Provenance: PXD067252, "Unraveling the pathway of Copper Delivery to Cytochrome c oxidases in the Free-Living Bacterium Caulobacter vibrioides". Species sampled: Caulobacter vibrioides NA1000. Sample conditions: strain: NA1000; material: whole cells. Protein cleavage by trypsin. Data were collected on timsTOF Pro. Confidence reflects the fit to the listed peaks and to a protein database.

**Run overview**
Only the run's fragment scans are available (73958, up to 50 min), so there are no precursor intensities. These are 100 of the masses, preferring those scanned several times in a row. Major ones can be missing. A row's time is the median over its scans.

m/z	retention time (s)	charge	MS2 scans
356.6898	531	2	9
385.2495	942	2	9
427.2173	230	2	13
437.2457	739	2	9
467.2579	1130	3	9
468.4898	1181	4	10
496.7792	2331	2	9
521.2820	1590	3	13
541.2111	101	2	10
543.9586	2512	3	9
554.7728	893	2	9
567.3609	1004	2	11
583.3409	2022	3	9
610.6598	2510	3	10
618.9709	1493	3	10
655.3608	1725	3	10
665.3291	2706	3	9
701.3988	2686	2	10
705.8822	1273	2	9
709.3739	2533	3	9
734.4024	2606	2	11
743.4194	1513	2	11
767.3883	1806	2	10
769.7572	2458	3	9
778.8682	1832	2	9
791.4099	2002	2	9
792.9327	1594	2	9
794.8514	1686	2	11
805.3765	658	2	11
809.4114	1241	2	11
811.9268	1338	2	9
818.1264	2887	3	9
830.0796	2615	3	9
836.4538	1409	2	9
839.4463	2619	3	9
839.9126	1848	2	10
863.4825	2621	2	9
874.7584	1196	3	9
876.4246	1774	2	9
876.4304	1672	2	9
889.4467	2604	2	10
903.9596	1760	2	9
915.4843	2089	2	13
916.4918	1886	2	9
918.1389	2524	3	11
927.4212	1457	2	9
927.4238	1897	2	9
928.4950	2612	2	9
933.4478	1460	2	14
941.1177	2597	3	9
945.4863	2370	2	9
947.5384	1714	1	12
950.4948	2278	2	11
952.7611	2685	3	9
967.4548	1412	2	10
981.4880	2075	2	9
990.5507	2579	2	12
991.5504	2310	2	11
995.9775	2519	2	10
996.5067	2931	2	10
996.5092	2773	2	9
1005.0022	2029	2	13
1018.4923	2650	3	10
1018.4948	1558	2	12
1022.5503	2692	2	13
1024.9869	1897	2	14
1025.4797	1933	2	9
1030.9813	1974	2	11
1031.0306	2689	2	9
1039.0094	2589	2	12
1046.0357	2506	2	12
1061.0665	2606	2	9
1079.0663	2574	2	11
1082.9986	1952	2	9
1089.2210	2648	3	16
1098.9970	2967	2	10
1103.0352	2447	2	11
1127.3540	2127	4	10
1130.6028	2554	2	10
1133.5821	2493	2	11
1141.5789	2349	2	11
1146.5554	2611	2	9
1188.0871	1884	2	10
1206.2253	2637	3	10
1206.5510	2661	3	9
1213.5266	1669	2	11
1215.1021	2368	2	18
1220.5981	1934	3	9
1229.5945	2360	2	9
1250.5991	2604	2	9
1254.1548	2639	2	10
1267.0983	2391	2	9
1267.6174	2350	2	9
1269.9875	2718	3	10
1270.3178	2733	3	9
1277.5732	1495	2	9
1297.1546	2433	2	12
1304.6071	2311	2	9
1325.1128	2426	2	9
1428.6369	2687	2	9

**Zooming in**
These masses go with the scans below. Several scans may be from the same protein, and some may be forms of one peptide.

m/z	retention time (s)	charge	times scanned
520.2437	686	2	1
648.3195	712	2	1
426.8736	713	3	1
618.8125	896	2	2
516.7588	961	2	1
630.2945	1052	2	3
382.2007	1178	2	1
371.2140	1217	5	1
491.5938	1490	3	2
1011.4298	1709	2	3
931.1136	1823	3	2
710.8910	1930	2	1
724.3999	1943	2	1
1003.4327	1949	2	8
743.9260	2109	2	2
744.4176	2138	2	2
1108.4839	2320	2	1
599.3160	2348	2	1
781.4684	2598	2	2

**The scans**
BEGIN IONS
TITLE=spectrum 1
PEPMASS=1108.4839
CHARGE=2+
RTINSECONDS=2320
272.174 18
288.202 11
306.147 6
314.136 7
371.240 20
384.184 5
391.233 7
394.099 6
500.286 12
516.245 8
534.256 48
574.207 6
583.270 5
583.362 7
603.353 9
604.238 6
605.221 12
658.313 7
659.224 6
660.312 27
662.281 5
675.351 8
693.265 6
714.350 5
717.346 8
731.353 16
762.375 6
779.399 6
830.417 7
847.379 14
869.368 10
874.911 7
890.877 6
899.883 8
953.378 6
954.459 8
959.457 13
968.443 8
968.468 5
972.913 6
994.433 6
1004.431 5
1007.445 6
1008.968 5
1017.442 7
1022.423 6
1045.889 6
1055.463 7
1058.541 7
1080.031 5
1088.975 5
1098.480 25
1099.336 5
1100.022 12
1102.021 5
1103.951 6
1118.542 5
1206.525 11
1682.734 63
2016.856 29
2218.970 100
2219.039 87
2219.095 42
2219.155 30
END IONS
Peak identities: 1682.734 is y14, 534.256 is b5, 660.312 is y5, 371.240 is y3, 272.174 is y2, 731.353 is y6, 847.379 is b8, 959.457 is y8, 500.286 is y4, 1206.525 is y10, 516.245 is b5-H2O, 830.417 is y7, 314.136 is int(DPT), 306.147 is int(SAF), 972.913 is y16++, 890.877 is y15-NH3++, 714.350 is b7-H2O
Assignment: ISAFDPTDYSC(+57.02)Q(+0.98)VAC(+57.02)EVPR
Match confidence: 0.99
Source protein: 3-oxoacyl-[acyl-carrier-protein] synthase 2 (CCNA_01750, A0A0H3CA77)

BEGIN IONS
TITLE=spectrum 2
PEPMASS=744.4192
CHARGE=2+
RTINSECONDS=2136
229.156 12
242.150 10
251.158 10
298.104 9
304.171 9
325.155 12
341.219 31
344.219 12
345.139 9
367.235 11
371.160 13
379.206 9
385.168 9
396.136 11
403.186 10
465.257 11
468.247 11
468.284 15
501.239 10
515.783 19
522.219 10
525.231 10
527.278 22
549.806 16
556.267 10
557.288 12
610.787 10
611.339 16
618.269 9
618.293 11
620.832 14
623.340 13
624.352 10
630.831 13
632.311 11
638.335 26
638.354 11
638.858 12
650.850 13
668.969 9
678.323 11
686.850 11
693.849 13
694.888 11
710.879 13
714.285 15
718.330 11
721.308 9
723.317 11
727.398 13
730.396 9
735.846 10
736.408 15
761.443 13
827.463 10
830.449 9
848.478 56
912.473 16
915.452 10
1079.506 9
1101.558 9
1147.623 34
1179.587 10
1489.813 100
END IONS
Peak identities: 848.478 is y8, 1147.623 is y11, 341.219 is b3, 638.335 is y12++, 527.278 is b5, 623.340 is b6-NH3, 761.443 is y7, 727.398 is b7, 229.156 is y2-NH3, 694.888 is y13++, 403.186 is int(DTSV)
Assignment: VLQAN(+0.98)ISDTSVIVK
Match confidence: 0.80

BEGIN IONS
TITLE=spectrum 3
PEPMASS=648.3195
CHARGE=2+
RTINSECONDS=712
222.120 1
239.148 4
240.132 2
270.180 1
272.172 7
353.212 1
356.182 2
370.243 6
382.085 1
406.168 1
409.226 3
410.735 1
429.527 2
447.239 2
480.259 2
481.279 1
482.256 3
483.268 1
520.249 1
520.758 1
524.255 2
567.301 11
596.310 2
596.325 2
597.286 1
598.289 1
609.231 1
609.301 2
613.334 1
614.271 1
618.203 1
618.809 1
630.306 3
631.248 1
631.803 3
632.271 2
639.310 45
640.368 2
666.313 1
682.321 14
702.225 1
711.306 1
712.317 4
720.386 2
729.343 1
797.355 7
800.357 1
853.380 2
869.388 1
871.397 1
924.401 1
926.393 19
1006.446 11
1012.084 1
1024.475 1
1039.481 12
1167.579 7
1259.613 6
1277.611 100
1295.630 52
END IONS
Peak identities: 1295.630 is precursor, 639.310 is precursor-H2O++, 926.393 is y8, 682.321 is y6, 1039.481 is y9, 1006.446 is b9-H2O, 567.301 is y5, 797.355 is y7, 1167.579 is y10, 272.172 is y2, 370.243 is b3, 712.317 is b6-NH3, 239.148 is b2-H2O, 482.256 is b4-NH3, 409.226 is y3, 480.259 is y4, 596.310 is b5-H2O, 240.132 is b2-NH3, 869.388 is b8-H2O, 481.279 is b4-H2O, 729.343 is b6, 520.249 is y9++, 1024.475 is b9, 353.212 is b3-NH3, 597.286 is b5-NH3
Assignment: QKLEDDSAHPR
Match confidence: 0.99
Source protein: Two-component response regulator kdpE (kdpE, A0A0H3C8M3)

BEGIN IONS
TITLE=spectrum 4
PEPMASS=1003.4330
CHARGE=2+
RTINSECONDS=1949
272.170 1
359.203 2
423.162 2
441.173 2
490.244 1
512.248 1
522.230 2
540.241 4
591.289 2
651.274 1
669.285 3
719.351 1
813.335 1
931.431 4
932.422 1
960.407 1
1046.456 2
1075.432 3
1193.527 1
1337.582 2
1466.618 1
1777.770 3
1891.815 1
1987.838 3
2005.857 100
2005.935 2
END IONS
Peak identities: 2005.857 is precursor, 540.241 is b7, 931.431 is y8, 669.285 is b8, 1075.432 is b12, 1777.770 is y16, 1046.456 is y9, 359.203 is y3, 1337.582 is y12, 591.289 is y5, 423.162 is b6-H2O, 441.173 is b6, 522.230 is b7-H2O, 1891.815 is y18, 1193.527 is y10, 813.335 is b10, 272.170 is y2, 651.274 is b8-H2O, 512.248 is a7, 1466.618 is y13, 960.407 is b11, 719.351 is y6, 490.244 is y4
Assignment: GGGGPDVEGSFDPDQTMSPR
Match confidence: 0.99
Source protein: 3-oxoacyl-[acyl-carrier-protein] synthase 2 (CCNA_01750, A0A0H3CA77)

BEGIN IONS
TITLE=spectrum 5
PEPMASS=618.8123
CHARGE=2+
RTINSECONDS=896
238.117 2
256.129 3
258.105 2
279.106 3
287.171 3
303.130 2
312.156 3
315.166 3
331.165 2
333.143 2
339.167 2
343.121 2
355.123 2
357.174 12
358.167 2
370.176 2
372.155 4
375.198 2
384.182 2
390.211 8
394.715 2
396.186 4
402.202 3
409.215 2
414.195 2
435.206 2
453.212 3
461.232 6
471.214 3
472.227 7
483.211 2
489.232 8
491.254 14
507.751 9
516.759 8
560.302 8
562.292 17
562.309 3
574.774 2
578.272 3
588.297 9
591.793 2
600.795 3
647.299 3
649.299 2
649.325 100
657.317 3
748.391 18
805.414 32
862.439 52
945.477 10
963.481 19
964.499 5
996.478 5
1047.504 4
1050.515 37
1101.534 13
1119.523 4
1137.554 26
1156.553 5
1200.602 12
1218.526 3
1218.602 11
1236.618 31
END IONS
Peak identities: 649.325 is y7, 862.439 is y10, 1050.515 is y12, 805.414 is y9, 1236.618 is precursor, 1137.554 is y13, 963.481 is y11, 748.391 is y8, 562.292 is y6, 491.254 is y5, 357.174 is b4-H2O, 945.477 is y11-H2O, 588.297 is b7, 390.211 is y4, 489.232 is b6, 560.302 is a7, 516.759 is y12-H2O++, 461.232 is a6, 1119.523 is y13-H2O, 256.129 is b3-H2O, 471.214 is b6-H2O, 657.317 is b8-H2O, 315.166 is int(TGGV), 303.130 is int(STGG), 333.143 is int(SSTG), 414.195 is b5-H2O
Assignment: VSSTGGVSATGASR
Match confidence: 0.99
Source protein: Flagellar assembly protein FliX (fliX, O32348)

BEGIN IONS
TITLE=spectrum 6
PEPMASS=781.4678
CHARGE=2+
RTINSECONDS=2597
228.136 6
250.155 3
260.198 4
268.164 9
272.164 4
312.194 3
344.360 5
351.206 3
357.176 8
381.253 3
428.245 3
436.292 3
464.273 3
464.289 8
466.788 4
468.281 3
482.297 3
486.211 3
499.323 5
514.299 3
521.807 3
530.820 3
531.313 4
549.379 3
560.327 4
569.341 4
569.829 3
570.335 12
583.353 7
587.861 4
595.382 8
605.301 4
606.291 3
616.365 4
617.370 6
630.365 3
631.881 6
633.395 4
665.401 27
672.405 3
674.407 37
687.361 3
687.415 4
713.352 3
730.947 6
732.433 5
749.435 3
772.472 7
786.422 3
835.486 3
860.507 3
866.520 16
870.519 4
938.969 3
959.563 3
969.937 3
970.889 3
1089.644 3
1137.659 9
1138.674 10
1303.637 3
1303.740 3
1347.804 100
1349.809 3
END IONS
Peak identities: none made
Assignment: no confident match

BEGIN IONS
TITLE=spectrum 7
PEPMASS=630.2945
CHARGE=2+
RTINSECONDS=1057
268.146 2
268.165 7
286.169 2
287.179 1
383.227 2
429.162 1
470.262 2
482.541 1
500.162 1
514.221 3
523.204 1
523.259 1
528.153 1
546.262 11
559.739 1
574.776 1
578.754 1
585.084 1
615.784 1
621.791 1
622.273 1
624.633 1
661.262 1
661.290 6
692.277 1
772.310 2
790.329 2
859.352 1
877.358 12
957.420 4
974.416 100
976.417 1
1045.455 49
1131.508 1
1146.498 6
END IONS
Peak identities: 974.416 is y10, 1045.455 is y11, 877.358 is y9, 546.262 is y6, 268.165 is b3-H2O, 661.290 is y7, 1146.498 is y12, 957.420 is b10, 514.221 is y11-H2O++, 470.262 is b5, 772.310 is y8-H2O, 790.329 is y8, 383.227 is b4, 429.162 is int(PSED), 621.791 is precursor-NH3++, 859.352 is y9-H2O
Assignment: ITAPSEDGEGGAR
Match confidence: 0.99
Source protein: 3-oxoacyl-[acyl-carrier-protein] synthase 2 (CCNA_01750, A0A0H3CA77)

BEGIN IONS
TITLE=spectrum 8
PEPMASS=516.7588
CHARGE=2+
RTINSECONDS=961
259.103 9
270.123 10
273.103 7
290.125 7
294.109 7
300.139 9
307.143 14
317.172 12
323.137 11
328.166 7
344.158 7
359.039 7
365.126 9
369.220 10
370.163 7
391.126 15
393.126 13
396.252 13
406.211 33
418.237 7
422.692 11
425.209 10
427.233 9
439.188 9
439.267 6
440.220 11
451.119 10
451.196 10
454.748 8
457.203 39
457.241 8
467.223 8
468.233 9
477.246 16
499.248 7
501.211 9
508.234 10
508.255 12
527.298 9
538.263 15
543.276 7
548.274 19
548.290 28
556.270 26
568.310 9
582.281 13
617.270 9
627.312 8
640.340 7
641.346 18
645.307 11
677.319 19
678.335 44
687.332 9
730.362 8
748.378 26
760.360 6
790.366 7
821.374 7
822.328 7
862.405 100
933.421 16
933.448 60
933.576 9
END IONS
Peak identities: 862.405 is y9, 933.448 is y10, 406.211 is y3, 548.290 is y5, 556.270 is b7, 748.378 is y7, 677.319 is y6, 477.246 is y4, 538.263 is b7-H2O, 307.143 is y2, 508.255 is precursor-NH3++, 467.223 is y10++, 627.312 is b8, 730.362 is y7-H2O
Assignment: VAGGAEAAVC(+57.02)K
Match confidence: 0.99
Source protein: 3-oxoacyl-[acyl-carrier-protein] synthase 2 (CCNA_01750, A0A0H3CA77)

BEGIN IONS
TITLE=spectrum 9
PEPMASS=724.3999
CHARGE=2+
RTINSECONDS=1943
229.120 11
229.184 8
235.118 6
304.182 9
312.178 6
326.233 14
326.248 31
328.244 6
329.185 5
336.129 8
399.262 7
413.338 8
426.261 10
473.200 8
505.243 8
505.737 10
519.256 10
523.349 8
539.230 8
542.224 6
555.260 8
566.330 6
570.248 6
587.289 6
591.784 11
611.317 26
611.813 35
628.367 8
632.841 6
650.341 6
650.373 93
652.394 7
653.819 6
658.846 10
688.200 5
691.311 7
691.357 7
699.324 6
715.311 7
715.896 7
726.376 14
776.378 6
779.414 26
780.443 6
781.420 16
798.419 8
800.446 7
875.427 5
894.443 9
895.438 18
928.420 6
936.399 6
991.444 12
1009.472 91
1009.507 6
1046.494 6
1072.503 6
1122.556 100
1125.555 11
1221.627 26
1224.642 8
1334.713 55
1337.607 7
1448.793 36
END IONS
Peak identities: 1122.556 is y9, 650.373 is y5, 1009.472 is y8, 1334.713 is y11, 326.248 is b3, 611.317 is y10++, 779.414 is y6, 1221.627 is y10, 229.120 is int(ID), 658.846 is y11-H2O++, 894.443 is y7, 798.419 is b7, 505.243 is y8++, 715.896 is precursor-NH3++, 312.178 is y2
Assignment: ILVIDDEPQIHR
Match confidence: 0.99
Source protein: Two-component response regulator kdpE (kdpE, A0A0H3C8M3)

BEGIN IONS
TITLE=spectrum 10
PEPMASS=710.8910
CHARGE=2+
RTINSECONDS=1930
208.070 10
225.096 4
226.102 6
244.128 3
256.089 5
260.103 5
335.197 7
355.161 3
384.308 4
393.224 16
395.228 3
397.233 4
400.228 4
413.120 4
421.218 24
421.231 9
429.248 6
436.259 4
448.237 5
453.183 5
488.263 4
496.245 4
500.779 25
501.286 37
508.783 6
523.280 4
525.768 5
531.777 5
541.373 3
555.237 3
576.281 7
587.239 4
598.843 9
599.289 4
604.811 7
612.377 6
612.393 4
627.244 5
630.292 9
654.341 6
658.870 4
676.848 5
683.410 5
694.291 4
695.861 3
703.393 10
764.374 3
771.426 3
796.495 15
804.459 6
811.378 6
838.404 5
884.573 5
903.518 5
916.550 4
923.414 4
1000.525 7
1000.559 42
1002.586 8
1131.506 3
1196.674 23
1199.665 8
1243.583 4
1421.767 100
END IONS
Peak identities: 1000.559 is y9, 500.779 is y9++, 421.218 is b4, 1196.674 is y11, 393.224 is y7-NH3++, 703.393 is y6, 598.843 is y11++, 448.237 is y3, 903.518 is y8, 658.870 is y12-NH3++, 225.096 is b2, 395.228 is int(PVPT)
Assignment: SHPVPTVGVVC(+57.02)LR
Match confidence: 0.90
Source protein: ADP-ribose pyrophosphatase, nudix family (CCNA_03493, A0A0H3CCE5)

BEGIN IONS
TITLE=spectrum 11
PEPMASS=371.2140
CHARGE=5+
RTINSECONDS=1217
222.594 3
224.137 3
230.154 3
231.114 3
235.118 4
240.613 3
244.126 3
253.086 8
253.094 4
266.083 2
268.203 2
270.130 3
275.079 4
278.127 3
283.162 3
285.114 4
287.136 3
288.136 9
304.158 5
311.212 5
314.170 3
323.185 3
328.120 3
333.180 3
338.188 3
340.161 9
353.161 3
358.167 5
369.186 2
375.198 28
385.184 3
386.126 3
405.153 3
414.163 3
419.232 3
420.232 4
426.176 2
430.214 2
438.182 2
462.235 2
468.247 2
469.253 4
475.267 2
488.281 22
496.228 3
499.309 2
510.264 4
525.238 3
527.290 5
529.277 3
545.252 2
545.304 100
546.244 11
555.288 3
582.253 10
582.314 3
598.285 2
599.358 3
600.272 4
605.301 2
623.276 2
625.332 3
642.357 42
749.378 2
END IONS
Peak identities: none made
Assignment: unassigned

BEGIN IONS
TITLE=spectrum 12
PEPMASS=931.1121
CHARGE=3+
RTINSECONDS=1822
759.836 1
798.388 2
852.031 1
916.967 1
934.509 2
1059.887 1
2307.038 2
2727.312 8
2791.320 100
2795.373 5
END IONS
Peak identities: 2791.320 is precursor, 2307.038 is y22, 798.388 is b15++, 759.836 is y15++
Assignment: DAGLKPSDINYVNAHGTSTM(+15.99)ADGIEAK
Match confidence: 0.60
Source protein: 3-oxoacyl-[acyl-carrier-protein] synthase 2 (CCNA_01750, A0A0H3CA77), if the peptide is right

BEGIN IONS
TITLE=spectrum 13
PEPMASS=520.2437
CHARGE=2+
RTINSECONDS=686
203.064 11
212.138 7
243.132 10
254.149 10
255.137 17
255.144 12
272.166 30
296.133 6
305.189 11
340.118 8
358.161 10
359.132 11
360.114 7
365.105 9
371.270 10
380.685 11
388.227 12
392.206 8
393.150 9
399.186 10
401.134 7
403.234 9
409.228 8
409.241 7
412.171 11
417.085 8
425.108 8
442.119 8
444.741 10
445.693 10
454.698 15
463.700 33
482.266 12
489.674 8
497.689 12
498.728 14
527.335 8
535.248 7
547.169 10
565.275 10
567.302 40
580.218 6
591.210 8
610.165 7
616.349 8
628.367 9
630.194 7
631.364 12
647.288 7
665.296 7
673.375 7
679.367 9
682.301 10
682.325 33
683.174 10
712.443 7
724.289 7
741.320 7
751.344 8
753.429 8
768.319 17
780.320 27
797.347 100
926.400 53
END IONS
Relative to scan 3, the neutral mass is about 256.15 Da lighter. Recurring here: scan 3's y2, y3, y5, y6, y7 and y8. Moved by the same mass: scan 3's b9 to 768.319 (b7 here).
Peak identities: 797.347 is y7, 926.400 is y8, 567.302 is y5, 682.325 is y6, 463.700 is y8++, 272.166 is y2, 780.320 is y7-NH3, 768.319 is b7, 454.698 is y8-H2O++, 255.144 is y2-NH3, 203.064 is int(DS), 399.186 is y7++, 243.132 is b2, 358.161 is b3, 409.228 is y3, 392.206 is y3-NH3, 665.296 is y6-NH3, 296.133 is int(SAH)
Assignment: LEDDSAHPR
Match confidence: 0.99
Source protein: Two-component response regulator kdpE (kdpE, A0A0H3C8M3)

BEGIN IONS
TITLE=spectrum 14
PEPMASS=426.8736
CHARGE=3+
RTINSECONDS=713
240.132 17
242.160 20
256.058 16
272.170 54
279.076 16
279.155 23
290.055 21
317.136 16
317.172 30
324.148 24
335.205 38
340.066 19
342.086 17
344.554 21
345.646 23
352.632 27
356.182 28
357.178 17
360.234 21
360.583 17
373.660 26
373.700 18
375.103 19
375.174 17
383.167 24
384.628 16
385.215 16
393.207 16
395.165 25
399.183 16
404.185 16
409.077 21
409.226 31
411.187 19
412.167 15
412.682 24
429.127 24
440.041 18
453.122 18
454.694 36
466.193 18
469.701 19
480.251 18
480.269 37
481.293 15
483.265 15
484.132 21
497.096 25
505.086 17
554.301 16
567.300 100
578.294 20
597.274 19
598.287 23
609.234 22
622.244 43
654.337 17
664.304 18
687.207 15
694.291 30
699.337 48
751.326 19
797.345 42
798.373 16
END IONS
Relative to scan 3, this peptide measures about 17.03 Da lighter. Recurring here: scan 3's y2, y3, y4, y5 and y7.
Peak identities: 567.300 is y5, 272.170 is y2, 797.345 is y7, 335.205 is b3-H2O, 480.269 is y4, 454.694 is y8-H2O++, 409.226 is y3, 694.291 is b6-H2O, 597.274 is b5, 664.304 is y6-H2O, 240.132 is b2, 399.183 is y7++
Assignment: (-17.03)-QKLEDDSAHPR
Match confidence: 0.99
Source protein: Two-component response regulator kdpE (kdpE, A0A0H3C8M3)

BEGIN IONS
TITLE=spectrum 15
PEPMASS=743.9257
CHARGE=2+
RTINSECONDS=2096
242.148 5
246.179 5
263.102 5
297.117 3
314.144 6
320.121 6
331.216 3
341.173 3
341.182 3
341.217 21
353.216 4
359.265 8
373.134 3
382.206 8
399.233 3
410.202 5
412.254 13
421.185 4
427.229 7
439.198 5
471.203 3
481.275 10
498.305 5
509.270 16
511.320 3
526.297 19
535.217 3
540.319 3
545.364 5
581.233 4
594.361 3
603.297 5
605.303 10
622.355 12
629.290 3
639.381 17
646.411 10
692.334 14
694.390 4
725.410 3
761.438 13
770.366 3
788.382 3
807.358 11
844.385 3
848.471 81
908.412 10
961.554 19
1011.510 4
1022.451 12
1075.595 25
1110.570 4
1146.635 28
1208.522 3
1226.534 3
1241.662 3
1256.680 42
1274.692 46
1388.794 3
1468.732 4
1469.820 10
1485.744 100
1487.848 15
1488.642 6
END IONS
Peak identities: 848.471 is y8, 1274.692 is y12, 1256.680 is y12-H2O, 1146.635 is y11, 1075.595 is y10, 341.217 is b3, 961.554 is y9, 526.297 is b5, 639.381 is b6, 509.270 is b5-NH3, 761.438 is y7, 412.254 is b4, 622.355 is b6-NH3, 646.411 is y6, 481.275 is y9++, 359.265 is y3, 427.229 is int(LQAN), 314.144 is int(QAN), 498.305 is a5, 246.179 is y2, 242.148 is int(LQ), 545.364 is y5, 1011.510 is b10-H2O, 694.390 is y13++, 1110.570 is b11-H2O, 1241.662 is b12
Assignment: VLQANISDTSVIVK
Match confidence: 0.99

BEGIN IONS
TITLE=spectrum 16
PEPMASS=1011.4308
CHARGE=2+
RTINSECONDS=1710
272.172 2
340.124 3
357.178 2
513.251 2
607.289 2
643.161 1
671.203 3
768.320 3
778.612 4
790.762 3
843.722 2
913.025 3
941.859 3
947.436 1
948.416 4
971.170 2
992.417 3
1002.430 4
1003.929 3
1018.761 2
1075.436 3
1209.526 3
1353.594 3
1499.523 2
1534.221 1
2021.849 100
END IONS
Relative to scan 4, the neutral mass is about 16.00 Da heavier. The peaks in common include that scan's b12 and y2. Moved by the same mass: scan 4's y5 to 607.289, y8 to 947.436, y10 to 1209.526, y12 to 1353.594.
Peak identities: 2021.849 is precursor, 1002.430 is precursor-H2O++, 1075.436 is b12, 1209.526 is y10, 1353.594 is y12, 607.289 is y5, 272.172 is y2, 947.436 is y8
Assignment: GGGGPDVEGSFDPDQTM(+15.99)SPR
Match confidence: 0.90
Source protein: 3-oxoacyl-[acyl-carrier-protein] synthase 2 (CCNA_01750, A0A0H3CA77)

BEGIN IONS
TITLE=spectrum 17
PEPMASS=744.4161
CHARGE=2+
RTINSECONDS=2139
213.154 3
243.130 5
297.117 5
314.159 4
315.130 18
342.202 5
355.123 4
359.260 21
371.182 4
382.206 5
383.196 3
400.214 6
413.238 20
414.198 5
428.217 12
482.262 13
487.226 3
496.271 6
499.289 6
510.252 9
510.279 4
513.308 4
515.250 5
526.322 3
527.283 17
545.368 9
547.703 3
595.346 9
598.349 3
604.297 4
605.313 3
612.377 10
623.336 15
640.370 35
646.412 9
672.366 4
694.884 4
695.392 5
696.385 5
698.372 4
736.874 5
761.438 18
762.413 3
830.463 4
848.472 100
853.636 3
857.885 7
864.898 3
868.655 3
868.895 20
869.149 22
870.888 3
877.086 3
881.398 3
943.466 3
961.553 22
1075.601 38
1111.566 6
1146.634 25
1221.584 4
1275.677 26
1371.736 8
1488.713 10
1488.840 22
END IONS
Relative to scan 15, this peptide measures about 0.98 Da heavier. Recurring here: that scan's y3, y5, y6, y7, y8, y9, y10 and y11. Shifted by that mass: that scan's b3 to 342.202, b4 to 413.238, b5 to 527.283, b6 to 640.370, y12 to 1275.677.
Peak identities: 848.472 is y8, 1075.601 is y10, 640.370 is b6, 1275.677 is y12, 1146.634 is y11, 961.553 is y9, 359.260 is y3, 413.238 is b4, 315.130 is int(Q(+0.98)AN), 761.438 is y7, 527.283 is b5, 623.336 is b6-NH3, 646.412 is y6, 545.368 is y5, 510.252 is b5-NH3, 1371.736 is y13-NH3, 499.289 is a5, 1111.566 is b11-H2O, 342.202 is b3, 694.884 is y13++, 830.463 is y8-H2O, 943.466 is b9
Assignment: VLQ(+0.98)ANISDTSVIVK
Match confidence: 0.99

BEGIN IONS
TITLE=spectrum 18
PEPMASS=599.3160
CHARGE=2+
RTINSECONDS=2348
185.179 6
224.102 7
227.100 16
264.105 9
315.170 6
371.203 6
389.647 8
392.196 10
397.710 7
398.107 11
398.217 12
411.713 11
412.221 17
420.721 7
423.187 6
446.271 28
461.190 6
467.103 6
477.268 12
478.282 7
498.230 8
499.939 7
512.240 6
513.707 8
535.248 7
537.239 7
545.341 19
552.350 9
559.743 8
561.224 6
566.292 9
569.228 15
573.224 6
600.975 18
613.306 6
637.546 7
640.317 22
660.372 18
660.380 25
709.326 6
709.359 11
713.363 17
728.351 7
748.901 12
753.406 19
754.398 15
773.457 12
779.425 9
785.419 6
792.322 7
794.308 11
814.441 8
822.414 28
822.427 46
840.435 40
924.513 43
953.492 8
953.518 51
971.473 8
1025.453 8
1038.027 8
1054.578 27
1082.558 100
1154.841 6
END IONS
Peak identities: 1082.558 is b9, 953.518 is b8, 822.427 is b7-H2O, 840.435 is b7, 640.317 is b5, 753.406 is b6, 227.100 is y2-H2O, 477.268 is b8++, 411.713 is b7-H2O++, 420.721 is b7++
Assignment: ARWPEISIEP
Match confidence: 0.98
Source protein: Nucleotidyltransferase family protein (CCNA_03330, A0A0H3CBB4)

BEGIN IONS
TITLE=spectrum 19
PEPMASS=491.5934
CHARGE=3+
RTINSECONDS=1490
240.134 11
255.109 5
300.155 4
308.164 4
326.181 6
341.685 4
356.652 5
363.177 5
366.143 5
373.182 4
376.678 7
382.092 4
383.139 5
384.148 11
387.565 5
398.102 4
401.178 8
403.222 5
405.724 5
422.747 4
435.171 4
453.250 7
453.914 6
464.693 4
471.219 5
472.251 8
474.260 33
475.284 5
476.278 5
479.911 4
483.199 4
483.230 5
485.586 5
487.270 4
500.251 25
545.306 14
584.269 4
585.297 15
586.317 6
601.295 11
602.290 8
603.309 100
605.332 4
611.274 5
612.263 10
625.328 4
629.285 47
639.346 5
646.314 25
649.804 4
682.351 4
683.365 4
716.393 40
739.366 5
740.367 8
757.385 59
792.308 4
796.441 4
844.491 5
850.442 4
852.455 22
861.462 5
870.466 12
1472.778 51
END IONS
Peak identities: 603.309 is y5, 757.385 is b6, 1472.778 is precursor, 629.285 is b5, 716.393 is y6, 474.260 is y4, 500.251 is b4, 852.455 is b7-H2O, 585.297 is y5-H2O, 870.466 is b7, 384.148 is b3-NH3, 601.295 is a5, 612.263 is b5-NH3, 472.251 is a4, 740.367 is b6-NH3, 401.178 is b3, 453.250 is y11+++, 255.109 is b2-NH3, 611.274 is b5-H2O, 485.586 is precursor-H2O+++, 739.366 is b6-H2O, 844.491 is y7, 487.270 is y8++, 373.182 is a3, 422.747 is y7++, 300.155 is int(ALD)
Assignment: DREVEKIEALDR
Match confidence: 0.99
Source protein: Two-component response regulator kdpE (kdpE, A0A0H3C8M3)

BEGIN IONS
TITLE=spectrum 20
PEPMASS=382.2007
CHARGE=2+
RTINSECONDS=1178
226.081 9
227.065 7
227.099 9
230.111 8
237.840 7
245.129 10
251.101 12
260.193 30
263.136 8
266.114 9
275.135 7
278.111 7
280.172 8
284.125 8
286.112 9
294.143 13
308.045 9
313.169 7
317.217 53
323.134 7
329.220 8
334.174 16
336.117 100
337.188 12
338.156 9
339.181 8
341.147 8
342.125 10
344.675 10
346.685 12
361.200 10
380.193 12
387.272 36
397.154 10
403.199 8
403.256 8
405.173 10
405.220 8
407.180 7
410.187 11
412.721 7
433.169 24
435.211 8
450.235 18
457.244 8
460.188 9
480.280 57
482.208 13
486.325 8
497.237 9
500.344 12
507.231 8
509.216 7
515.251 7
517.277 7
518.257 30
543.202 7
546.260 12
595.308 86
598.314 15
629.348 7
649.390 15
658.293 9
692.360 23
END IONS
Peak identities: 336.117 is int(DYG), 595.308 is y5, 480.280 is y4, 317.217 is y3, 260.193 is y2, 433.169 is int(PDYG), 692.360 is y6, 334.174 is int(YGI), 346.685 is y6++, 266.114 is b3-H2O, 284.125 is b3
Assignment: APDYGIK
Match confidence: 0.85
Source protein: Nucleotidyltransferase family protein (CCNA_03330, A0A0H3CBB4)

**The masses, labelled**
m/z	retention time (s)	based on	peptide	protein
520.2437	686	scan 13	LEDDSAHPR	kdpE
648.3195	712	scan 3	QKLEDDSAHPR	kdpE
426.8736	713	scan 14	(-17.03)-QKLEDDSAHPR	kdpE
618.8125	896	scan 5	VSSTGGVSATGASR	fliX
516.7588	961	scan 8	VAGGAEAAVC(+57.02)K	3-oxoacyl-[acyl-carrier-protein] synthase 2 (A0A0H3CA77)
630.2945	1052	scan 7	ITAPSEDGEGGAR	3-oxoacyl-[acyl-carrier-protein] synthase 2 (A0A0H3CA77)
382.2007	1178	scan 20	APDYGIK	Nucleotidyltransferase family protein (A0A0H3CBB4)
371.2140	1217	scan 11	no label	-
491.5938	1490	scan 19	DREVEKIEALDR	kdpE
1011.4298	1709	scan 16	GGGGPDVEGSFDPDQTM(+15.99)SPR	3-oxoacyl-[acyl-carrier-protein] synthase 2 (A0A0H3CA77)
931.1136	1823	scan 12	DAGLKPSDINYVNAHGTSTM(+15.99)ADGIEAK (uncertain)	3-oxoacyl-[acyl-carrier-protein] synthase 2 (A0A0H3CA77), if the peptide is right
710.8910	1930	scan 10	SHPVPTVGVVC(+57.02)LR	ADP-ribose pyrophosphatase, nudix family (A0A0H3CCE5)
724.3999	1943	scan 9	ILVIDDEPQIHR	kdpE
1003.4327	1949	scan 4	GGGGPDVEGSFDPDQTMSPR	3-oxoacyl-[acyl-carrier-protein] synthase 2 (A0A0H3CA77)
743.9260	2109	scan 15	VLQANISDTSVIVK	-
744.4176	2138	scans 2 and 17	VLQ(+0.98)ANISDTSVIVK	-
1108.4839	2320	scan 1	ISAFDPTDYSC(+57.02)Q(+0.98)VAC(+57.02)EVPR	3-oxoacyl-[acyl-carrier-protein] synthase 2 (A0A0H3CA77)
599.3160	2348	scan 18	ARWPEISIEP	Nucleotidyltransferase family protein (A0A0H3CBB4)
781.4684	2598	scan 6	no label	-

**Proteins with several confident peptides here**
- Scans 1, 4, 7, 8 and 16: 4 peptides of 3-oxoacyl-[acyl-carrier-protein] synthase 2 (CCNA_01750, A0A0H3CA77). These scans cover residues 36-54, 59-78, 200-210 and 284-296 of its 426 residues. Scan 12 may belong here too.
- Scans 3, 9, 13, 14 and 19: 4 peptides of Two-component response regulator kdpE (kdpE, A0A0H3C8M3). These scans cover residues 8-19, 86-97 and 205-215 of its 232 residues.
- Scans 18 and 20: 2 peptides of Nucleotidyltransferase family protein (CCNA_03330, A0A0H3CBB4). These scans cover residues 53-59 and 185-194 of its 194 residues.